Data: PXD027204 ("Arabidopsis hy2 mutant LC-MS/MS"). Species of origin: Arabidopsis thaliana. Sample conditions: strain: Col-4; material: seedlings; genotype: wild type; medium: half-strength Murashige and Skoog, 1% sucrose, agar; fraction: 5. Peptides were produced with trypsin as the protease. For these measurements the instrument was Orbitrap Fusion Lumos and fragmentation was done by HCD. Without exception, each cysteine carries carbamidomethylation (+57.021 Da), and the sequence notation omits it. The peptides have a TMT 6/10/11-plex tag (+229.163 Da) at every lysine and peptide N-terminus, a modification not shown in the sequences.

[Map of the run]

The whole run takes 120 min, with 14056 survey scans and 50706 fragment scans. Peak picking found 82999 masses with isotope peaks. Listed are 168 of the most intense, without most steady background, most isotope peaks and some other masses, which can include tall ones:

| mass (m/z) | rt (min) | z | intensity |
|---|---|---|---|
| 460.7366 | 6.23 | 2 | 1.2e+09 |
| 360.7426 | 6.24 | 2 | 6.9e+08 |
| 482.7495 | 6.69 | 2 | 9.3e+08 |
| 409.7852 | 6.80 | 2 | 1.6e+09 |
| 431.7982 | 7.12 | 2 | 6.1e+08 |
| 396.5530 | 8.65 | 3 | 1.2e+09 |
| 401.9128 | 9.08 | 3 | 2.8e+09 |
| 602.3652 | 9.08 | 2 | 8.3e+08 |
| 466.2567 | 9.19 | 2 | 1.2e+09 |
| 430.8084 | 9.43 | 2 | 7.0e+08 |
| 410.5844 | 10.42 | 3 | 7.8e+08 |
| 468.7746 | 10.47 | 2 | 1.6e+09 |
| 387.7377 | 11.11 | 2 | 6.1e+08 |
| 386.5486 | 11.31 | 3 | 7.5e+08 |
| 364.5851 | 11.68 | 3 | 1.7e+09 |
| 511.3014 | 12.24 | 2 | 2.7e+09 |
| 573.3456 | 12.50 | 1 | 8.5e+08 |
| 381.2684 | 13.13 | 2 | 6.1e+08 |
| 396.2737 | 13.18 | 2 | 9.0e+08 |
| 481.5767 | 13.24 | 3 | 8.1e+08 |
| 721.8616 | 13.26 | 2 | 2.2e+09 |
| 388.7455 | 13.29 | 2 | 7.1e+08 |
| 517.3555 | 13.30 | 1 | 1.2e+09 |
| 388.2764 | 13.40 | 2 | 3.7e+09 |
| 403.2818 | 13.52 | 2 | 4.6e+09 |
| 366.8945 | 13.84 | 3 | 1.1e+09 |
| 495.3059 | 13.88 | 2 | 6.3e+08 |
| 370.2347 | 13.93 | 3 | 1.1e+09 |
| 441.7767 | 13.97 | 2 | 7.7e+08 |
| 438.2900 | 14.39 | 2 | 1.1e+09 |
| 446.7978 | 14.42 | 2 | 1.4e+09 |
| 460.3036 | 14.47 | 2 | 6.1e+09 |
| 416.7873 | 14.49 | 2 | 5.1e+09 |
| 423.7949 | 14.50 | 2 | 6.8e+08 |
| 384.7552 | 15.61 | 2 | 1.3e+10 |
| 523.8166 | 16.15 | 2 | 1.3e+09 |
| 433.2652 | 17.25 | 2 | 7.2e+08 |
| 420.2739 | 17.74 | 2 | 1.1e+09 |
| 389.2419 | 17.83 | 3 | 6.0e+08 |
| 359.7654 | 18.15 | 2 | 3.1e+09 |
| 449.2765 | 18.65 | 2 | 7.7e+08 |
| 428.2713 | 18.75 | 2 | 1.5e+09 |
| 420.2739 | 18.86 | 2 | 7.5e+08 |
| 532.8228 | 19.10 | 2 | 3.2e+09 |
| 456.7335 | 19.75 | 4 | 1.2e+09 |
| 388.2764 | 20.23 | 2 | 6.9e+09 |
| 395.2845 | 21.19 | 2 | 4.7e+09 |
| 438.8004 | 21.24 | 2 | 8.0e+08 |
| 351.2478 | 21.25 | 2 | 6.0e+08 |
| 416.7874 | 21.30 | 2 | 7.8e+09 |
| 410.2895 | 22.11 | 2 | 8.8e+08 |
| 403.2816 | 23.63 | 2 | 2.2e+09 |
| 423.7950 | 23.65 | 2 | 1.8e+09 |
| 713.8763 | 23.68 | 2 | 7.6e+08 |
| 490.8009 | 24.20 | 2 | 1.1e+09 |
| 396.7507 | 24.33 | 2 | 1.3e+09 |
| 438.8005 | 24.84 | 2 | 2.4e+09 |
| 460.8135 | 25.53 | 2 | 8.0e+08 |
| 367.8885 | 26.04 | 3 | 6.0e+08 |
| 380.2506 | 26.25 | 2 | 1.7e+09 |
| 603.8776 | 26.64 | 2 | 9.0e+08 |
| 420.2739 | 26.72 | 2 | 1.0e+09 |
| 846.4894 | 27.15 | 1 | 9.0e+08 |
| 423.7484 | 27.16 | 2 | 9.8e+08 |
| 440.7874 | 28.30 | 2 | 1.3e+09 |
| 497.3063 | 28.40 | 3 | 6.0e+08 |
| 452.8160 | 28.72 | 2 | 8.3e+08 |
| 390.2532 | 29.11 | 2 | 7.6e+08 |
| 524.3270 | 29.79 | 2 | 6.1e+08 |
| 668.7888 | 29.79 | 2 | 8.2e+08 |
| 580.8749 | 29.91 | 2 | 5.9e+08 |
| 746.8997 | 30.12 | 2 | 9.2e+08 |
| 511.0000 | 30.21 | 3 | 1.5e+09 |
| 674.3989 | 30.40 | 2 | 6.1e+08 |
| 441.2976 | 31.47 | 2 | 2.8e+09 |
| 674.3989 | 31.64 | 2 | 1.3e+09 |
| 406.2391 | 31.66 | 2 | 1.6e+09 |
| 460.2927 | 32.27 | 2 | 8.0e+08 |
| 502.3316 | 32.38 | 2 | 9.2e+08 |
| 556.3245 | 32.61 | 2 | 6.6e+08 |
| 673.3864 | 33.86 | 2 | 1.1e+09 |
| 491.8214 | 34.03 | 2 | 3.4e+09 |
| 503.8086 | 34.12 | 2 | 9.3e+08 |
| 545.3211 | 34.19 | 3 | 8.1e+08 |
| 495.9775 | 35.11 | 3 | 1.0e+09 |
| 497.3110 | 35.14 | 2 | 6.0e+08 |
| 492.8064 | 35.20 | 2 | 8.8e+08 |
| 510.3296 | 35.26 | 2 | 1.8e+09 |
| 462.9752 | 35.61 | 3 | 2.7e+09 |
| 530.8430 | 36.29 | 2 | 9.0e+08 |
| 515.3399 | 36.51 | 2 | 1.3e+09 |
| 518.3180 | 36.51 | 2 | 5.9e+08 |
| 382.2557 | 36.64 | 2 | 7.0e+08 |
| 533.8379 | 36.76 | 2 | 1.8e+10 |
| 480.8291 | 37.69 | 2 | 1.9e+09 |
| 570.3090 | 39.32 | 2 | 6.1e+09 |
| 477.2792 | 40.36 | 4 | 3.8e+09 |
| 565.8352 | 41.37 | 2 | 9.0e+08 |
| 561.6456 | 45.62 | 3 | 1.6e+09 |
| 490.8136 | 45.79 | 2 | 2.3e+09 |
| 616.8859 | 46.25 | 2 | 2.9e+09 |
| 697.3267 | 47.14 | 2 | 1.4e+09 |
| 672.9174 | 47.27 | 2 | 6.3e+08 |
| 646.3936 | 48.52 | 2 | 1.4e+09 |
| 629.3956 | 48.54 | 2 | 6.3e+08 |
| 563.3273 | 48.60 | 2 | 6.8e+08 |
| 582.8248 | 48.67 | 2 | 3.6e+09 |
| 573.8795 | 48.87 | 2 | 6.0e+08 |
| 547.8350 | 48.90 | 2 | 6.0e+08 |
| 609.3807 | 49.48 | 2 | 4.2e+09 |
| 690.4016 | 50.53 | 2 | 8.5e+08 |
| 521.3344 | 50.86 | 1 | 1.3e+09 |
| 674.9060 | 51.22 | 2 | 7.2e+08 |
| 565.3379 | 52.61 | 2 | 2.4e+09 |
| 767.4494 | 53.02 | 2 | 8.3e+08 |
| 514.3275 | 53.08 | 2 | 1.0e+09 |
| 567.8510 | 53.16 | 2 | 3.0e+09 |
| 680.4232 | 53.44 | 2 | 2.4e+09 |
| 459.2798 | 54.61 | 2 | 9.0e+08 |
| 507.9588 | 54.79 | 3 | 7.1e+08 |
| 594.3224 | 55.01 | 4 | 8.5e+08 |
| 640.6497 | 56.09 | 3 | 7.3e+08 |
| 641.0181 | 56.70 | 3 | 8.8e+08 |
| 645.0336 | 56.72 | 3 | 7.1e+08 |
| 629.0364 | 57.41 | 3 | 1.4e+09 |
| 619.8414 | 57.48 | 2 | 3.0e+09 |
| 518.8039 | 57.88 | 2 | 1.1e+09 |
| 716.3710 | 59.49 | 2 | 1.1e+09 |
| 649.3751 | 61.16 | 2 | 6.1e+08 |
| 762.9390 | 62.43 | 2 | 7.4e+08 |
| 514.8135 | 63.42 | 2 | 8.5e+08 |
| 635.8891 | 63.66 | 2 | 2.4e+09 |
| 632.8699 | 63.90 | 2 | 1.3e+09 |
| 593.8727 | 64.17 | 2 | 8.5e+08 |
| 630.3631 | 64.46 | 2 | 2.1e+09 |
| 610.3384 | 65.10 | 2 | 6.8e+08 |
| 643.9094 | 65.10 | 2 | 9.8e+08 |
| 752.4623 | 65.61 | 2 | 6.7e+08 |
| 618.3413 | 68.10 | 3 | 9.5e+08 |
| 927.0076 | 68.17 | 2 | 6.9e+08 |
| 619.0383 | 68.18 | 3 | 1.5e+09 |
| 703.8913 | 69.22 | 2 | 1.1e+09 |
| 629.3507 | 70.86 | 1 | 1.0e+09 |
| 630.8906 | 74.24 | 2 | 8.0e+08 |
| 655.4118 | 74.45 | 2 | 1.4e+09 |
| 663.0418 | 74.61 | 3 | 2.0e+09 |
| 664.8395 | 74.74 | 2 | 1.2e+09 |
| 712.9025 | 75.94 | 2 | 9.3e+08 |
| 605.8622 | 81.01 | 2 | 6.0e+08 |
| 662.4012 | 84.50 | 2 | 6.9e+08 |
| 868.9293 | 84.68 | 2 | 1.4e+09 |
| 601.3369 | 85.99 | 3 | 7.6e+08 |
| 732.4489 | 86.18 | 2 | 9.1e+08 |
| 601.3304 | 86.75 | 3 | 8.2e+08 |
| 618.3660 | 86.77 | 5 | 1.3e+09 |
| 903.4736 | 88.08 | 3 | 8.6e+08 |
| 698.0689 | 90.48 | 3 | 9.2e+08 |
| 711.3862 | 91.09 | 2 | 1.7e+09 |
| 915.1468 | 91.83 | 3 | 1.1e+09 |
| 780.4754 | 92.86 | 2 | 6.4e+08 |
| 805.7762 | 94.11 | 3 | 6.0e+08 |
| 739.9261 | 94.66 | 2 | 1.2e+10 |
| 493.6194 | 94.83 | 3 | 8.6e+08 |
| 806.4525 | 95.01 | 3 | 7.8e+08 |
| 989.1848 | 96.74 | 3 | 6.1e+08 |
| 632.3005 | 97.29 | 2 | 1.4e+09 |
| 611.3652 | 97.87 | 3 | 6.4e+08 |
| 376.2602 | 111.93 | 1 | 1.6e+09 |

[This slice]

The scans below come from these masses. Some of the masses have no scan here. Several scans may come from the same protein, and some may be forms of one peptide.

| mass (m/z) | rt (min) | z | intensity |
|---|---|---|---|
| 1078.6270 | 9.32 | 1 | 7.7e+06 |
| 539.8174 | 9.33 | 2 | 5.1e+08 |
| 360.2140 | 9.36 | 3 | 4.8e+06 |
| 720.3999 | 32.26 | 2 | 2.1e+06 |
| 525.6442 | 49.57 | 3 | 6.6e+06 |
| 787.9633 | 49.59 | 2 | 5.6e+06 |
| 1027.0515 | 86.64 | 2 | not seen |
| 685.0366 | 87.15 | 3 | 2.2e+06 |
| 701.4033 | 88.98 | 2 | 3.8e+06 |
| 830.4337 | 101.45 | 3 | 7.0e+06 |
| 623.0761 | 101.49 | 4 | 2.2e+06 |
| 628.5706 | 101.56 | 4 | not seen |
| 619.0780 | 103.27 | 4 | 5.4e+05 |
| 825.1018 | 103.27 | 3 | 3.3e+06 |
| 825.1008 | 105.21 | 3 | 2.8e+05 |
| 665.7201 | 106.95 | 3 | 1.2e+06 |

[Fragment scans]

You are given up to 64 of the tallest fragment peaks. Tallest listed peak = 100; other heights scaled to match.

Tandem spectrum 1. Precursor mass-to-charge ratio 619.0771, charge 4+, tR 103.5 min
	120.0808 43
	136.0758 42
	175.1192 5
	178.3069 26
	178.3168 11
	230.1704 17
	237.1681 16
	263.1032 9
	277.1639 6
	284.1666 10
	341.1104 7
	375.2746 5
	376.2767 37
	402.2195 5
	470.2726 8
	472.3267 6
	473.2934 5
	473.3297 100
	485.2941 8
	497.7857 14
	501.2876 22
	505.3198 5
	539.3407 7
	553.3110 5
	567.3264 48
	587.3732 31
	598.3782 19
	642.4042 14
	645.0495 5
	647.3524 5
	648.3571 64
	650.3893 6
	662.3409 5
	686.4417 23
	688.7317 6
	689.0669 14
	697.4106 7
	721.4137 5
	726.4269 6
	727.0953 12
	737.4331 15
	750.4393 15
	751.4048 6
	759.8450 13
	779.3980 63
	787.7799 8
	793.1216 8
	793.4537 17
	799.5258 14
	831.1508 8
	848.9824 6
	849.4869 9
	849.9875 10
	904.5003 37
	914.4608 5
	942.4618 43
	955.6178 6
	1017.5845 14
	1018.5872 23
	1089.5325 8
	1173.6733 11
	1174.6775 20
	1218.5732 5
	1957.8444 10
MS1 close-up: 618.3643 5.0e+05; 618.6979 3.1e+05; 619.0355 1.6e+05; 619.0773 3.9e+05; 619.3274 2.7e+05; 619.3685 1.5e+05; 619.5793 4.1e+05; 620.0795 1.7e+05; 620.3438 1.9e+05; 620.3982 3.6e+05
Shortlist:
* DGVFMYFEDNAGVIVNPK (99%)
Protein: Large ribosomal subunit protein uL14x/uL14z/uL14y (RPL23A, P49690)
Peak labels: {"120.0808": "Imm-F", "136.0758": "Imm-Y", "230.1704": "whole tag", "237.1681": "y_2 2+", "376.2767": "y_1", "402.2195": "b_2", "473.2934": "a_3", "473.3297": "y_2", "501.2876": "b_3", "505.3198": "y_8-NH3 2+", "587.3732": "y_3", "648.3571": "b_4", "686.4417": "y_4", "751.4048": "a_5", "779.3980": "b_5", "799.5258": "y_5", "914.4608": "a_6", "942.4618": "b_6", "955.6178": "y_7", "1089.5325": "b_7", "1218.5732": "b_8"}

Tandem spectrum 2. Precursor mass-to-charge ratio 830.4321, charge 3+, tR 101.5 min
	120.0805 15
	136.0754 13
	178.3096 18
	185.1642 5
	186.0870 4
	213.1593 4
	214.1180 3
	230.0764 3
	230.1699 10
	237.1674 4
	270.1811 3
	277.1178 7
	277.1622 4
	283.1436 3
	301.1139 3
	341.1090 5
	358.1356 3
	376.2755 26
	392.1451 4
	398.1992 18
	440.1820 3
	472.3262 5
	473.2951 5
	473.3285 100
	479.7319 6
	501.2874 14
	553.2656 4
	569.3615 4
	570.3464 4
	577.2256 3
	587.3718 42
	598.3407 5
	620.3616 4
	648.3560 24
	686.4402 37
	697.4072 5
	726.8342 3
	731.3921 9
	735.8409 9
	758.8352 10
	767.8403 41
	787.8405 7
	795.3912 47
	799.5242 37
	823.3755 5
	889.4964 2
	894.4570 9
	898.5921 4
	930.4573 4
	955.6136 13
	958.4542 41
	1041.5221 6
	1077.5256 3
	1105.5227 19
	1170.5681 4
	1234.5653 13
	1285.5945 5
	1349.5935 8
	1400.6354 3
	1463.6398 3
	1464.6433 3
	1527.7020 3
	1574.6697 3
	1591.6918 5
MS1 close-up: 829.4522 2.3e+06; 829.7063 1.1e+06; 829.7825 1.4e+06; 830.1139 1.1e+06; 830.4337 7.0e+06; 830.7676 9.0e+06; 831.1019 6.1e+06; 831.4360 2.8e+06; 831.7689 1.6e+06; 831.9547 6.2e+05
Against scan 1, the neutral mass is about 16.00 Da heavier. Recurring here: scan 1's b_4, y_1, y_2, y_2 2+, y_3, y_4, y_5 and y_7. Shifted by that mass: that scan's b_5 to 795.3912, b_6 to 958.4542, b_7 to 1105.5227, b_8 to 1234.5653.
Shortlist:
* DGVFM[Oxidation]YFEDNAGVIVNPK (99%)
Protein: Large ribosomal subunit protein uL14x/uL14z/uL14y (RPL23A, P49690)
Peak labels: {"120.0805": "Imm-F", "136.0754": "Imm-Y", "185.1642": "internal VI-CO", "186.0870": "internal NA", "213.1593": "internal VI", "214.1180": "internal VN", "230.0764": "internal DN", "230.1699": "whole tag", "237.1674": "y_2 2+", "270.1811": "internal GVI", "277.1178": "internal FE", "301.1139": "internal DNA", "358.1356": "internal DNAG", "376.2755": "y_1", "392.1451": "internal FED", "440.1820": "internal YFE", "473.2951": "a_3", "473.3285": "y_2", "501.2874": "b_3", "569.3615": "y_3-H2O", "570.3464": "y_3-NH3", "587.3718": "y_3", "620.3616": "a_4", "648.3560": "b_4", "686.4402": "y_4", "731.3921": "b_5-CH4SO", "795.3912": "b_5", "799.5242": "y_5", "894.4570": "b_6-CH4SO", "898.5921": "y_6", "930.4573": "a_6", "955.6136": "y_7", "958.4542": "b_6", "1041.5221": "b_7-CH4SO", "1077.5256": "a_7", "1105.5227": "b_7", "1170.5681": "b_8-CH4SO", "1234.5653": "b_8", "1285.5945": "b_9-CH4SO", "1349.5935": "b_9", "1463.6398": "b_10", "1464.6433": "b_10 iso1", "1527.7020": "b_12-CH4SO", "1574.6697": "b_12-NH3", "1591.6918": "b_12"}

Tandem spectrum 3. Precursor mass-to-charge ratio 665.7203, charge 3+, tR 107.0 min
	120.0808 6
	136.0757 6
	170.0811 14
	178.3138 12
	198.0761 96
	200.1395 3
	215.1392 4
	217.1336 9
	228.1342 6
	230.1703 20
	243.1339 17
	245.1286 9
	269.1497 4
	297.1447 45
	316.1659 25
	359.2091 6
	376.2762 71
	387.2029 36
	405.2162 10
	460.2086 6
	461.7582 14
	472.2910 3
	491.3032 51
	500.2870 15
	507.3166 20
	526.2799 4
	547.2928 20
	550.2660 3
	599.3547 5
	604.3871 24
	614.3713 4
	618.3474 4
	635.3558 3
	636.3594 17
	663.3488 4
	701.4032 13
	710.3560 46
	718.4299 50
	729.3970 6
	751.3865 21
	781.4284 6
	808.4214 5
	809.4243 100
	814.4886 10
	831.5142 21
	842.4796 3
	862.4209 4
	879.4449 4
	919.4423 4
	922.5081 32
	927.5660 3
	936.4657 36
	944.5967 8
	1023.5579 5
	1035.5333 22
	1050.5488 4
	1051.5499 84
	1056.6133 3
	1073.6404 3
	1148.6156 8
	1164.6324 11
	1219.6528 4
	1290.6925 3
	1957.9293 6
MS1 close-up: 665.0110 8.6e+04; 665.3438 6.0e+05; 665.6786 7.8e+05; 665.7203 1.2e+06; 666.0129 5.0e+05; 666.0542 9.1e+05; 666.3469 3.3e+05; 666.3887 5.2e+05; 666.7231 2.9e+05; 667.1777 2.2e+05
Shortlist:
* TTDYVLEILNLDK (99%)
Protein: Zinc finger CCCH domain-containing protein 19 (NERD, Q9SIV5)
Peak labels: {"136.0757": "Imm-Y", "200.1395": "internal LN-CO", "215.1392": "internal LE-CO", "228.1342": "internal LN", "230.1703": "whole tag", "243.1339": "internal LE", "376.2762": "y_1", "491.3032": "y_2", "547.2928": "b_3", "604.3871": "y_3", "701.4032": "y_4-NH3", "710.3560": "b_4", "718.4299": "y_4", "781.4284": "a_5", "809.4243": "b_5", "814.4886": "y_5-NH3", "831.5142": "y_5", "922.5081": "b_6", "927.5660": "y_6-NH3", "944.5967": "y_6", "1023.5579": "a_7", "1051.5499": "b_7", "1056.6133": "y_7-NH3", "1073.6404": "y_7", "1164.6324": "b_8"}

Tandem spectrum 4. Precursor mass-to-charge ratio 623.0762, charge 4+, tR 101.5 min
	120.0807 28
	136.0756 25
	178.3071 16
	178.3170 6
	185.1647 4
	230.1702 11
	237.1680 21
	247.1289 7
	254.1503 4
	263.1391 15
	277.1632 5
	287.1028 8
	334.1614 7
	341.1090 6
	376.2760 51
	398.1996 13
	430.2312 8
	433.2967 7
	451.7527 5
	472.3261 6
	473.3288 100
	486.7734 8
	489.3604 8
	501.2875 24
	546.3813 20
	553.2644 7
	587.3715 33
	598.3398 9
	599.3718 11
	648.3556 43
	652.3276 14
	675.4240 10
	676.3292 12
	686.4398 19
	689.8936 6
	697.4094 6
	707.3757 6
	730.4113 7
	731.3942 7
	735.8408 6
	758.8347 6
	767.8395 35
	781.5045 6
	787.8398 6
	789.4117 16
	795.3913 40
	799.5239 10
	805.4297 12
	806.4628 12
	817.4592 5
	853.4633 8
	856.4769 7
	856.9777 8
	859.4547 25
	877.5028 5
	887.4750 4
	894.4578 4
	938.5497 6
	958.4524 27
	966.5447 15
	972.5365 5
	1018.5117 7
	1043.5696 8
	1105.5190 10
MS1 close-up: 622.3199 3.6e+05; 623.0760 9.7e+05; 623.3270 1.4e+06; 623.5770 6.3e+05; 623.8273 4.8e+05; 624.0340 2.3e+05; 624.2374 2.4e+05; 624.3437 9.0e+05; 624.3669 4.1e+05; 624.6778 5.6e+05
Same neutral mass as scan 2, at another charge and at about the same time. The peaks in common include that scan's b_6, b_7, y_1, y_2, y_2 2+, y_3, y_4 and y_5.
Shortlist:
* DGVFM[Oxidation]YFEDNAGVIVNPK (99%)
Protein: Large ribosomal subunit protein uL14x/uL14z/uL14y (RPL23A, P49690)
Peak labels: {"120.0807": "Imm-F", "136.0756": "Imm-Y", "230.1702": "whole tag", "237.1680": "y_2 2+", "376.2760": "y_1", "473.3288": "y_2", "501.2875": "b_3", "587.3715": "y_3", "648.3556": "b_4", "686.4398": "y_4", "731.3942": "b_5-CH4SO", "795.3913": "b_5", "799.5239": "y_5", "894.4578": "b_6-CH4SO", "958.4524": "b_6", "1105.5190": "b_7"}

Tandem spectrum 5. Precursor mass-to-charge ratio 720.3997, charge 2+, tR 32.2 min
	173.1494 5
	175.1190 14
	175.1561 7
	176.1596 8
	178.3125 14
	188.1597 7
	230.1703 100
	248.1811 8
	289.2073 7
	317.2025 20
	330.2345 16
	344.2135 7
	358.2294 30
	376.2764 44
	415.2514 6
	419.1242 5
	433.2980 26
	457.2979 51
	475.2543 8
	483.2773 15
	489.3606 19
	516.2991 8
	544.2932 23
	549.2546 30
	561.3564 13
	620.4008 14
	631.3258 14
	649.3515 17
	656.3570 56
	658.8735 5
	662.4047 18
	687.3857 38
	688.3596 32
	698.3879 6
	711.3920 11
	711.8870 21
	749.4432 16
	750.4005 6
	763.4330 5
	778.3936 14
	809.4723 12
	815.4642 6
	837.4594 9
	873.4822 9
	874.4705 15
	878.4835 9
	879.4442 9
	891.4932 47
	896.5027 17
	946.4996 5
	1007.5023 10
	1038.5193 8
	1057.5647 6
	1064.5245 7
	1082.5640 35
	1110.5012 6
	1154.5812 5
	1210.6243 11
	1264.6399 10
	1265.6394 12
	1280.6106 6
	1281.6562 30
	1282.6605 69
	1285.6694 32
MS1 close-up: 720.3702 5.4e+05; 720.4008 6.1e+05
Shortlist:
* QGESFTQGK (99%)
Protein: Branched-chain-amino-acid aminotransferase 6 (BCAT6, Q9LPM9)
Peak labels: {"230.1703": "whole tag", "330.2345": "a_1", "358.2294": "b_1", "376.2764": "y_1", "415.2514": "b_2", "433.2980": "y_2", "516.2991": "a_3", "544.2932": "b_3", "561.3564": "y_3", "631.3258": "b_4", "662.4047": "y_4", "711.3920": "p-H2O 2+", "711.8870": "p-NH3 2+", "750.4005": "a_5", "778.3936": "b_5", "809.4723": "y_5", "879.4442": "b_6", "896.5027": "y_6", "1007.5023": "b_7", "1064.5245": "b_8", "1082.5640": "y_8"}

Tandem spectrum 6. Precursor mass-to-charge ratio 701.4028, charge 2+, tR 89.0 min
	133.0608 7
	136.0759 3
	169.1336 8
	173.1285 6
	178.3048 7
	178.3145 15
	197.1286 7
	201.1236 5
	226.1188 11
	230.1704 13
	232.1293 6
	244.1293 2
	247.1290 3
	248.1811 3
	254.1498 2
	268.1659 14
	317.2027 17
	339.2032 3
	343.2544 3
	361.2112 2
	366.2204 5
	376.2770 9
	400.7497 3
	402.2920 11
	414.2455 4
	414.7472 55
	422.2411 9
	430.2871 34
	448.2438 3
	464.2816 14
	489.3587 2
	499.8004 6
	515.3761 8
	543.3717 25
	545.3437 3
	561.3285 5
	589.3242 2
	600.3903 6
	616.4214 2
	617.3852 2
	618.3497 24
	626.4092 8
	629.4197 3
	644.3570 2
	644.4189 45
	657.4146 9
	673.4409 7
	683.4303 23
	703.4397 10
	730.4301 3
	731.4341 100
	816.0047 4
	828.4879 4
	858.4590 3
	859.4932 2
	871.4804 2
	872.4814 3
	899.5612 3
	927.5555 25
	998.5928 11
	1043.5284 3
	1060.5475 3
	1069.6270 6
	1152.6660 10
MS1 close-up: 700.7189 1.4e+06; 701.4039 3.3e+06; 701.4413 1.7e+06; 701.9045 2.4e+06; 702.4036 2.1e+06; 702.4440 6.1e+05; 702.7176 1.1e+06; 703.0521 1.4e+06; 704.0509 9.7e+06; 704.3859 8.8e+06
Shortlist:
* MSLGLPVAATVN (99%)
Protein: Large ribosomal subunit protein uL14x/uL14z/uL14y (RPL23A, P49690)
Peak labels: {"133.0608": "y_1", "226.1188": "internal AAT-H2O", "230.1704": "whole tag", "232.1293": "y_2", "244.1293": "internal AAT", "268.1659": "internal GLP", "339.2032": "internal PVAA", "361.2112": "b_1", "448.2438": "b_2", "561.3285": "b_3", "618.3497": "b_4", "703.4397": "a_5", "731.4341": "b_5", "828.4879": "b_6", "899.5612": "a_7", "927.5555": "b_7", "998.5928": "b_8", "1069.6270": "b_9", "1152.6660": "b_10-H2O"}

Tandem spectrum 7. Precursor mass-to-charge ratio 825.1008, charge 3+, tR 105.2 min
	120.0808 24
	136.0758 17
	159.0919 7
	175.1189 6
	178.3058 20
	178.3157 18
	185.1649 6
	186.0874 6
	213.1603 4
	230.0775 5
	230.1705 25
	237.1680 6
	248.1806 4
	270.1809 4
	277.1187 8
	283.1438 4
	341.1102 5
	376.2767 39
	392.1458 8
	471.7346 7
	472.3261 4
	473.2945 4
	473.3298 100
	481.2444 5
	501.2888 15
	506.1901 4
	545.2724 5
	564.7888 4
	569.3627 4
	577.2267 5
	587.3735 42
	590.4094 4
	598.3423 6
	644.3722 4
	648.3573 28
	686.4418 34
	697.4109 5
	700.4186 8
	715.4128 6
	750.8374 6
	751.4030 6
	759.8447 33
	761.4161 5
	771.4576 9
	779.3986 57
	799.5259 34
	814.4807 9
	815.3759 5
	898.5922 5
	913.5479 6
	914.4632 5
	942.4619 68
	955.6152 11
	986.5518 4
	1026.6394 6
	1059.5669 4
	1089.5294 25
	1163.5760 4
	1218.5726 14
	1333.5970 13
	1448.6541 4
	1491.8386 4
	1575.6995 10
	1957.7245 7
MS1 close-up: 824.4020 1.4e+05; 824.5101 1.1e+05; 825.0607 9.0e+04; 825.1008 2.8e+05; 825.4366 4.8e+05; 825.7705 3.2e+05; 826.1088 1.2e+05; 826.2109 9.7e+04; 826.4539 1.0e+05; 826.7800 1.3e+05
Same neutral mass as scan 1, at another charge, but 2 min later. The peaks in common include that scan's b_8, y_1, y_2, y_2 2+, y_3, y_4, y_5 and y_7.
Shortlist:
* DGVFMYFEDNAGVIVNPK (99%)
Protein: Large ribosomal subunit protein uL14x/uL14z/uL14y (RPL23A, P49690)
Peak labels: {"120.0808": "Imm-F", "136.0758": "Imm-Y", "185.1649": "internal VI-CO", "186.0874": "internal NA", "213.1603": "internal VI", "230.0775": "internal DN", "230.1705": "whole tag", "237.1680": "y_2 2+", "270.1809": "internal GVI", "277.1187": "internal FE", "376.2767": "y_1", "392.1458": "internal FED", "473.2945": "a_3", "473.3298": "y_2", "501.2888": "b_3", "506.1901": "internal FEDN", "569.3627": "y_3-H2O", "587.3735": "y_3", "648.3573": "b_4", "686.4418": "y_4", "751.4030": "a_5", "779.3986": "b_5", "799.5259": "y_5", "898.5922": "y_6", "914.4632": "a_6", "942.4619": "b_6", "955.6152": "y_7", "1089.5294": "b_7", "1218.5726": "b_8", "1333.5970": "b_9", "1575.6995": "b_12"}

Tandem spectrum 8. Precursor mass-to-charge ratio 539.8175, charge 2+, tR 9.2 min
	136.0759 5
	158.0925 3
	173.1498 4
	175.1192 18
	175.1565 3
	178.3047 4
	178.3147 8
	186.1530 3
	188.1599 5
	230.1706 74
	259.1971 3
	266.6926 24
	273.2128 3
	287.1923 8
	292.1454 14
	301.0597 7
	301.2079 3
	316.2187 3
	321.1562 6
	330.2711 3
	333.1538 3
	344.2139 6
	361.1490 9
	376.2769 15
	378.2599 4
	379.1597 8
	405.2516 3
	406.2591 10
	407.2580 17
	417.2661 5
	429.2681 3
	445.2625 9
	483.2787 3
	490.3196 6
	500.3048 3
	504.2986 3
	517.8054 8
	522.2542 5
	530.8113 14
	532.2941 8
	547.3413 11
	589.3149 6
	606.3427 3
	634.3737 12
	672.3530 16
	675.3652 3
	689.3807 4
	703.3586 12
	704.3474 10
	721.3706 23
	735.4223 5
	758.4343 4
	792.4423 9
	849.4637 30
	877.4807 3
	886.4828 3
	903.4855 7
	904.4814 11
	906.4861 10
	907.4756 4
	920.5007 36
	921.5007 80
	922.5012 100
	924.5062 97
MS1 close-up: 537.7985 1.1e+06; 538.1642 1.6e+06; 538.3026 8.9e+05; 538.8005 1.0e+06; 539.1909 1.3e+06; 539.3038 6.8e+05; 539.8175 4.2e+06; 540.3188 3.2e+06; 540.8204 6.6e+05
Shortlist:
* GGTSGNK (99%)
Protein: Large ribosomal subunit protein uL14x/uL14z/uL14y (RPL23A, P49690)
Peak labels: {"230.1706": "whole tag", "259.1971": "a_1", "287.1923": "b_1", "316.2187": "a_2", "344.2139": "b_2", "376.2769": "y_1", "417.2661": "a_3", "445.2625": "b_3", "490.3196": "y_2", "504.2986": "a_4", "530.8113": "p-H2O 2+", "532.2941": "b_4", "547.3413": "y_3", "589.3149": "b_5", "634.3737": "y_4", "675.3652": "a_6", "703.3586": "b_6", "735.4223": "y_5", "792.4423": "y_6"}

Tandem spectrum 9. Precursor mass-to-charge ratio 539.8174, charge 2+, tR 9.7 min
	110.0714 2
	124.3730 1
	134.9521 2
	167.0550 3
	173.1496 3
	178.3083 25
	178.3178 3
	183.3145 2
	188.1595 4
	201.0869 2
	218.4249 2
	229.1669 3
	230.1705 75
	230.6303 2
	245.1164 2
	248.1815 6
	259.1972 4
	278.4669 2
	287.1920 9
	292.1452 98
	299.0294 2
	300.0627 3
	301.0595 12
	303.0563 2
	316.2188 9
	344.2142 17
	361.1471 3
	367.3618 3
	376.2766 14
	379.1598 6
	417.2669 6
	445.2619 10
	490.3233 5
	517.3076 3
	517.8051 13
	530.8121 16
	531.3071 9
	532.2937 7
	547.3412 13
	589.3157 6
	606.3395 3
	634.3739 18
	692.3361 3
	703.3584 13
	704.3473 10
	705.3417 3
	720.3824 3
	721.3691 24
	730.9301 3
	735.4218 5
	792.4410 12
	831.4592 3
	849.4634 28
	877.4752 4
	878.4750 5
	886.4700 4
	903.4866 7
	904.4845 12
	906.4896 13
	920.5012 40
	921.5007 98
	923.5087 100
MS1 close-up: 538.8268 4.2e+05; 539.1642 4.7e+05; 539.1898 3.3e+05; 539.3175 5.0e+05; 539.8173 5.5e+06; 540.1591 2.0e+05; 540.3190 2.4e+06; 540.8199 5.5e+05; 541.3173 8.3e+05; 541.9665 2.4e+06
The same precursor as scan 8. The peaks in common include that scan's b_5, b_6, y_1, y_2, y_3, y_4, y_5 and y_6.
Shortlist:
* GGTSGNK (99%)
Protein: Large ribosomal subunit protein uL14x/uL14z/uL14y (RPL23A, P49690)
Peak labels: {"230.1705": "whole tag", "259.1972": "a_1", "287.1920": "b_1", "316.2188": "a_2", "344.2142": "b_2", "376.2766": "y_1", "417.2669": "a_3", "445.2619": "b_3", "490.3233": "y_2", "530.8121": "p-H2O 2+", "531.3071": "p-NH3 2+", "532.2937": "b_4", "547.3412": "y_3", "589.3157": "b_5", "634.3739": "y_4", "703.3584": "b_6", "735.4218": "y_5", "792.4410": "y_6"}

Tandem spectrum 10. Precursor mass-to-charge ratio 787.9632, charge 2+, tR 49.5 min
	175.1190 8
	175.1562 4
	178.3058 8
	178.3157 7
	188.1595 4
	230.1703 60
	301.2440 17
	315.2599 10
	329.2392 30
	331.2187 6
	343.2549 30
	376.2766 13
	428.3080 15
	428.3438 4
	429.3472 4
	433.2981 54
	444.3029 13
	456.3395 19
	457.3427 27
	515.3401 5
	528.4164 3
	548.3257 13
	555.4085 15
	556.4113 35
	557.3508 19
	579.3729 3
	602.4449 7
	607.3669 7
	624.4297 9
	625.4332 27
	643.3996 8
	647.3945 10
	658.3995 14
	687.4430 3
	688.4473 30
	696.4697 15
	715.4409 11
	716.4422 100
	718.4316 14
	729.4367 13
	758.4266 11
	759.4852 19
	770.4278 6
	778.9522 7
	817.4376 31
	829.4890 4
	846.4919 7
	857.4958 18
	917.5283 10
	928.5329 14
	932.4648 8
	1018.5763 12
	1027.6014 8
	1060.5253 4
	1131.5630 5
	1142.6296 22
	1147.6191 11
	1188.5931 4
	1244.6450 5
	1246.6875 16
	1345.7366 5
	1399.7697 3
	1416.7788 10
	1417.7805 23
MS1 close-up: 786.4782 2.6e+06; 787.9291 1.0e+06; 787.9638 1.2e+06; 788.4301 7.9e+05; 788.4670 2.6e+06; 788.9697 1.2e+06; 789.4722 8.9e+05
Shortlist:
* VVETAQAVDGK (99%)
Protein: N-terminal acetyltransferase A complex catalytic subunit NAA10 (NAA10, Q9FKI4)
Peak labels: {"230.1703": "whole tag", "301.2440": "a_1", "329.2392": "b_1", "376.2766": "y_1", "428.3080": "b_2", "433.2981": "y_2", "548.3257": "y_3", "557.3508": "b_3", "647.3945": "y_4", "658.3995": "b_4", "718.4316": "y_5", "729.4367": "b_5", "778.9522": "p-H2O 2+", "846.4919": "y_6", "857.4958": "b_6", "917.5283": "y_7", "928.5329": "b_7", "1018.5763": "y_8", "1027.6014": "b_8", "1142.6296": "b_9", "1147.6191": "y_9", "1246.6875": "y_10"}

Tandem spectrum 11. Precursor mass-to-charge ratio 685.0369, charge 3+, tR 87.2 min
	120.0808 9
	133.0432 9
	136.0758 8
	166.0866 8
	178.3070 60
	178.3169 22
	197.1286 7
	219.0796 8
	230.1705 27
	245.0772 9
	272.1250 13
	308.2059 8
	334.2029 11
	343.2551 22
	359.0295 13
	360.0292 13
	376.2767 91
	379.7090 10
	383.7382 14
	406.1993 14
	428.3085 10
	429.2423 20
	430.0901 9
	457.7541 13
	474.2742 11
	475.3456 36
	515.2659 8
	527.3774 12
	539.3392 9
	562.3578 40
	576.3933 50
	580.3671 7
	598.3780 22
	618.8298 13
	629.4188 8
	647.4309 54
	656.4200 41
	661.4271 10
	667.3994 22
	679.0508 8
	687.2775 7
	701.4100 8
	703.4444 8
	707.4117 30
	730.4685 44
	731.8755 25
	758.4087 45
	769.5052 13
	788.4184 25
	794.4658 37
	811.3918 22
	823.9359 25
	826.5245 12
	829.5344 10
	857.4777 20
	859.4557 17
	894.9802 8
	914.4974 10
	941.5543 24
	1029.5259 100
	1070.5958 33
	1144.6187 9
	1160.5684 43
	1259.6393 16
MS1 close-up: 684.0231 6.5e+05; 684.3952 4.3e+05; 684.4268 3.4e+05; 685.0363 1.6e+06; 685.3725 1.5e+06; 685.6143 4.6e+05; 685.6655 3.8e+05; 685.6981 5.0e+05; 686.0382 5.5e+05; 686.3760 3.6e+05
Shortlist:
* LPSACVGDMVM[Oxidation]ATVK (99%)
Protein: Large ribosomal subunit protein uL14x/uL14z/uL14y (RPL23A, P49690)
Peak labels: {"133.0432": "Imm-C(cam)", "219.0796": "internal M[Oxidation]A", "230.1705": "whole tag", "272.1250": "internal VGD", "343.2551": "b_1", "376.2767": "y_1", "475.3456": "y_2", "576.3933": "y_3", "580.3671": "b_4-H2O", "598.3780": "b_4", "629.4188": "y_4-H2O", "647.4309": "y_4", "730.4685": "y_5-CH4SO", "758.4087": "b_5", "794.4658": "y_5", "829.5344": "y_6-CH4SO", "857.4777": "b_6", "914.4974": "b_7", "1029.5259": "b_8", "1160.5684": "b_9", "1259.6393": "b_10"}

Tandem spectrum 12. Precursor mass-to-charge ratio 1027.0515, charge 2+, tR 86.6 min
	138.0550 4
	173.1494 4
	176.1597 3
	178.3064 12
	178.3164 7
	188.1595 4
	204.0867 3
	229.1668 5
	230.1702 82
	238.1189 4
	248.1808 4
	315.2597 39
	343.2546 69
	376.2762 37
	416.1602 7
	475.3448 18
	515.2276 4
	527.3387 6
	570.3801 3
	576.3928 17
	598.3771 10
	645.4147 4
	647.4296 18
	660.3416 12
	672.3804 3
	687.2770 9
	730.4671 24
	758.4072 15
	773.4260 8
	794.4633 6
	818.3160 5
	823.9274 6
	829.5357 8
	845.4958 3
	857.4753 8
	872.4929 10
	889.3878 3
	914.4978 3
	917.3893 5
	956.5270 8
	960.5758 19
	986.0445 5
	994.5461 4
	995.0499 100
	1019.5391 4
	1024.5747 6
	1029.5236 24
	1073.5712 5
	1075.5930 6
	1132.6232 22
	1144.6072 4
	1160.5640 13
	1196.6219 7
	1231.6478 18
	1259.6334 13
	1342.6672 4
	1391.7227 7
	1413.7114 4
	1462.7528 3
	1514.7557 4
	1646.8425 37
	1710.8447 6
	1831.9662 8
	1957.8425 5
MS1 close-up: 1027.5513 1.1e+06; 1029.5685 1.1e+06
The same neutral mass as scan 11, at another charge. Shared peaks include scan 11's b_8, b_9, b_10, y_1, y_2, y_3, y_4 and y_5.
Shortlist:
* LPSACVGDMVM[Oxidation]ATVK (99%)
Protein: Large ribosomal subunit protein uL14x/uL14z/uL14y (RPL23A, P49690)
Peak labels: {"230.1702": "whole tag", "315.2597": "a_1", "343.2546": "b_1", "376.2762": "y_1", "416.1602": "internal PSAC", "475.3448": "y_2", "515.2276": "internal PSACV", "527.3387": "b_3", "570.3801": "a_4", "576.3928": "y_3", "598.3771": "b_4", "647.4296": "y_4", "730.4671": "y_5-CH4SO", "758.4072": "b_5", "794.4633": "y_5", "829.5357": "y_6-CH4SO", "857.4753": "b_6", "914.4978": "b_7", "960.5758": "y_7-CH4SO", "995.0499": "p-CH4SO 2+", "1024.5747": "y_7", "1029.5236": "b_8", "1132.6232": "y_9-CH4SO", "1160.5640": "b_9", "1196.6219": "y_9", "1259.6334": "b_10", "1342.6672": "b_11-CH4SO", "1391.7227": "y_11-CH4SO", "1413.7114": "b_12-CH4SO", "1462.7528": "y_12-CH4SO", "1514.7557": "b_13-CH4SO", "1646.8425": "y_14-CH4SO", "1710.8447": "y_14"}

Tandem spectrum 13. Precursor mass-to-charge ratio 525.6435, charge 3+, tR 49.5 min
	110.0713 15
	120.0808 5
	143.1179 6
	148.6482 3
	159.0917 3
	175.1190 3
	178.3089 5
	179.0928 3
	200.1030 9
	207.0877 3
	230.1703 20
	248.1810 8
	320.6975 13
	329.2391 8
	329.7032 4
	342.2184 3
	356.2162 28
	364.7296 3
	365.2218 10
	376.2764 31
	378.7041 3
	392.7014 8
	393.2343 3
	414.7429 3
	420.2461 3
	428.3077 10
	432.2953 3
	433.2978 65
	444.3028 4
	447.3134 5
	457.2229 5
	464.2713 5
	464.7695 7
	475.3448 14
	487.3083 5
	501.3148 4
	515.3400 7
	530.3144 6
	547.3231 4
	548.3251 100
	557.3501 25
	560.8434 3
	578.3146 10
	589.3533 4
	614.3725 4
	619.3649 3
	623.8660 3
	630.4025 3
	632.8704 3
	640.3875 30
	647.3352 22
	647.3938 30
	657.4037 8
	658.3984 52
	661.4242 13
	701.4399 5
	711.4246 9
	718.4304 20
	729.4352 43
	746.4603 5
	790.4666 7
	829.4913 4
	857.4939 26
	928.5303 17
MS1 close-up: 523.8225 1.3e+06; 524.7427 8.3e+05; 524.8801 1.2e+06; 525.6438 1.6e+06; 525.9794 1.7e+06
Same neutral mass as scan 10, at another charge and at about the same time. Shared peaks include that scan's b_5, b_6, b_7, y_1, y_2, y_3, y_4 and y_5.
Shortlist:
* VVETAQAVDGK (99%)
Protein: N-terminal acetyltransferase A complex catalytic subunit NAA10 (NAA10, Q9FKI4)
Peak labels: {"200.1030": "internal AQ", "230.1703": "whole tag", "329.2391": "b_1", "376.2764": "y_1", "414.7429": "y_6-H2O 2+", "428.3077": "b_2", "433.2978": "y_2", "530.3144": "y_3-H2O", "548.3251": "y_3", "557.3501": "b_3", "630.4025": "a_4", "640.3875": "b_4-H2O", "647.3938": "y_4", "658.3984": "b_4", "701.4399": "a_5", "711.4246": "b_5-H2O", "718.4304": "y_5", "729.4352": "b_5", "857.4939": "b_6", "928.5303": "b_7"}

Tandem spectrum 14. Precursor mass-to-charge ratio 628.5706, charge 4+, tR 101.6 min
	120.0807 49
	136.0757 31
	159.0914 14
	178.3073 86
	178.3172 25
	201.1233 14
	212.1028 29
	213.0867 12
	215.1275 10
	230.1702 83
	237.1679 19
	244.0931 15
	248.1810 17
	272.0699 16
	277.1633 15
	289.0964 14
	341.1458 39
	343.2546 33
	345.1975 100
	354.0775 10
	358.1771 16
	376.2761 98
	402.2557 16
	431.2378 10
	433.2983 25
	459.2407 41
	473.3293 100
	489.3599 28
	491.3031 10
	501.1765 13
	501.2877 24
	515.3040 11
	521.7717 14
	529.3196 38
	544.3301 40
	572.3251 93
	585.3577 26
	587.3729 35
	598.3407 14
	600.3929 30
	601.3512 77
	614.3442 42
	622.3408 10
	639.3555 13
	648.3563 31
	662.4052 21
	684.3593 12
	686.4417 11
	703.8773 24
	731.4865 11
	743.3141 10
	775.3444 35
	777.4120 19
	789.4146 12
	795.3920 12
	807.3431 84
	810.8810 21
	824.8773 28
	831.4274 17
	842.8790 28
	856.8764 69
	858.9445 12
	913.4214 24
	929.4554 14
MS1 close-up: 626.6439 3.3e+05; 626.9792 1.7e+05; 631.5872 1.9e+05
Relative to scan 4, the neutral mass is about 21.98 Da heavier. Shared peaks include scan 4's b_3, b_4, b_5, y_1, y_2, y_2 2+, y_3 and y_4.
Shortlist:
* DGVFM[Oxidation]YFEDNAGVIVNPK with a sodium ion in place of a proton (+21.982 Da) (unlocalised) (90%)
Protein: Large ribosomal subunit protein uL14x/uL14z/uL14y (RPL23A, P49690)
Peak labels: {"120.0807": "Imm-F", "136.0757": "Imm-Y", "230.1702": "whole tag", "237.1679": "y_2 2+", "345.1975": "b_1", "376.2761": "y_1", "473.3293": "y_2", "501.2877": "b_3", "587.3729": "y_3", "639.3555": "y_10 2+", "648.3563": "b_4", "686.4417": "y_4", "703.8773": "y_11 2+", "777.4120": "y_12 2+", "795.3920": "b_5", "858.9445": "y_13 2+"}

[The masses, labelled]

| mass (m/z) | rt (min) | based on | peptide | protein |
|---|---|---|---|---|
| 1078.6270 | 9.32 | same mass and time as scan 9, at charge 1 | GGTSGNK | RPL23A |
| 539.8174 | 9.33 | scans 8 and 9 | GGTSGNK | RPL23A |
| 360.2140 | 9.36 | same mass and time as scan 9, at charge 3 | GGTSGNK | RPL23A |
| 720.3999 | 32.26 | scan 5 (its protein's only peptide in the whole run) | QGESFTQGK | BCAT6 (rests on one peptide) |
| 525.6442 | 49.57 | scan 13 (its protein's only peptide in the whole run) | VVETAQAVDGK | NAA10 (rests on one peptide) |
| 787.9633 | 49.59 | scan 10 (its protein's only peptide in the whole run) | VVETAQAVDGK | NAA10 (rests on one peptide) |
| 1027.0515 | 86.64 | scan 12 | LPSACVGDMVM[Oxidation]ATVK | RPL23A |
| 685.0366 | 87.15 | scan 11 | LPSACVGDMVM[Oxidation]ATVK | RPL23A |
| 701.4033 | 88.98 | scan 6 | MSLGLPVAATVN | RPL23A |
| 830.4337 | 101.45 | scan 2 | DGVFM[Oxidation]YFEDNAGVIVNPK | RPL23A |
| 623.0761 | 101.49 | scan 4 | DGVFM[Oxidation]YFEDNAGVIVNPK | RPL23A |
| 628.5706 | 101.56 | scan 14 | DGVFM[Oxidation]YFEDNAGVIVNPK with a sodium ion in place of a proton (+21.982 Da) (unlocalised) | RPL23A |
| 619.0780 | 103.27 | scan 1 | DGVFMYFEDNAGVIVNPK | RPL23A |
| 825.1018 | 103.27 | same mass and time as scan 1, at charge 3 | DGVFMYFEDNAGVIVNPK | RPL23A |
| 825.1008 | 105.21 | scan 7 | DGVFMYFEDNAGVIVNPK | RPL23A |
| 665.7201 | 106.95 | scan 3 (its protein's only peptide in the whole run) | TTDYVLEILNLDK | NERD (rests on one peptide) |

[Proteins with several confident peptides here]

- Scans 1, 2, 4, 6, 7, 8, 9, 11, 12 and 14: 4 peptides of Large ribosomal subunit protein uL14x/uL14z/uL14y (RPL23A, P49690). These scans cover residues 7-13, 16-27, 52-66 and 92-109 of its 140 residues.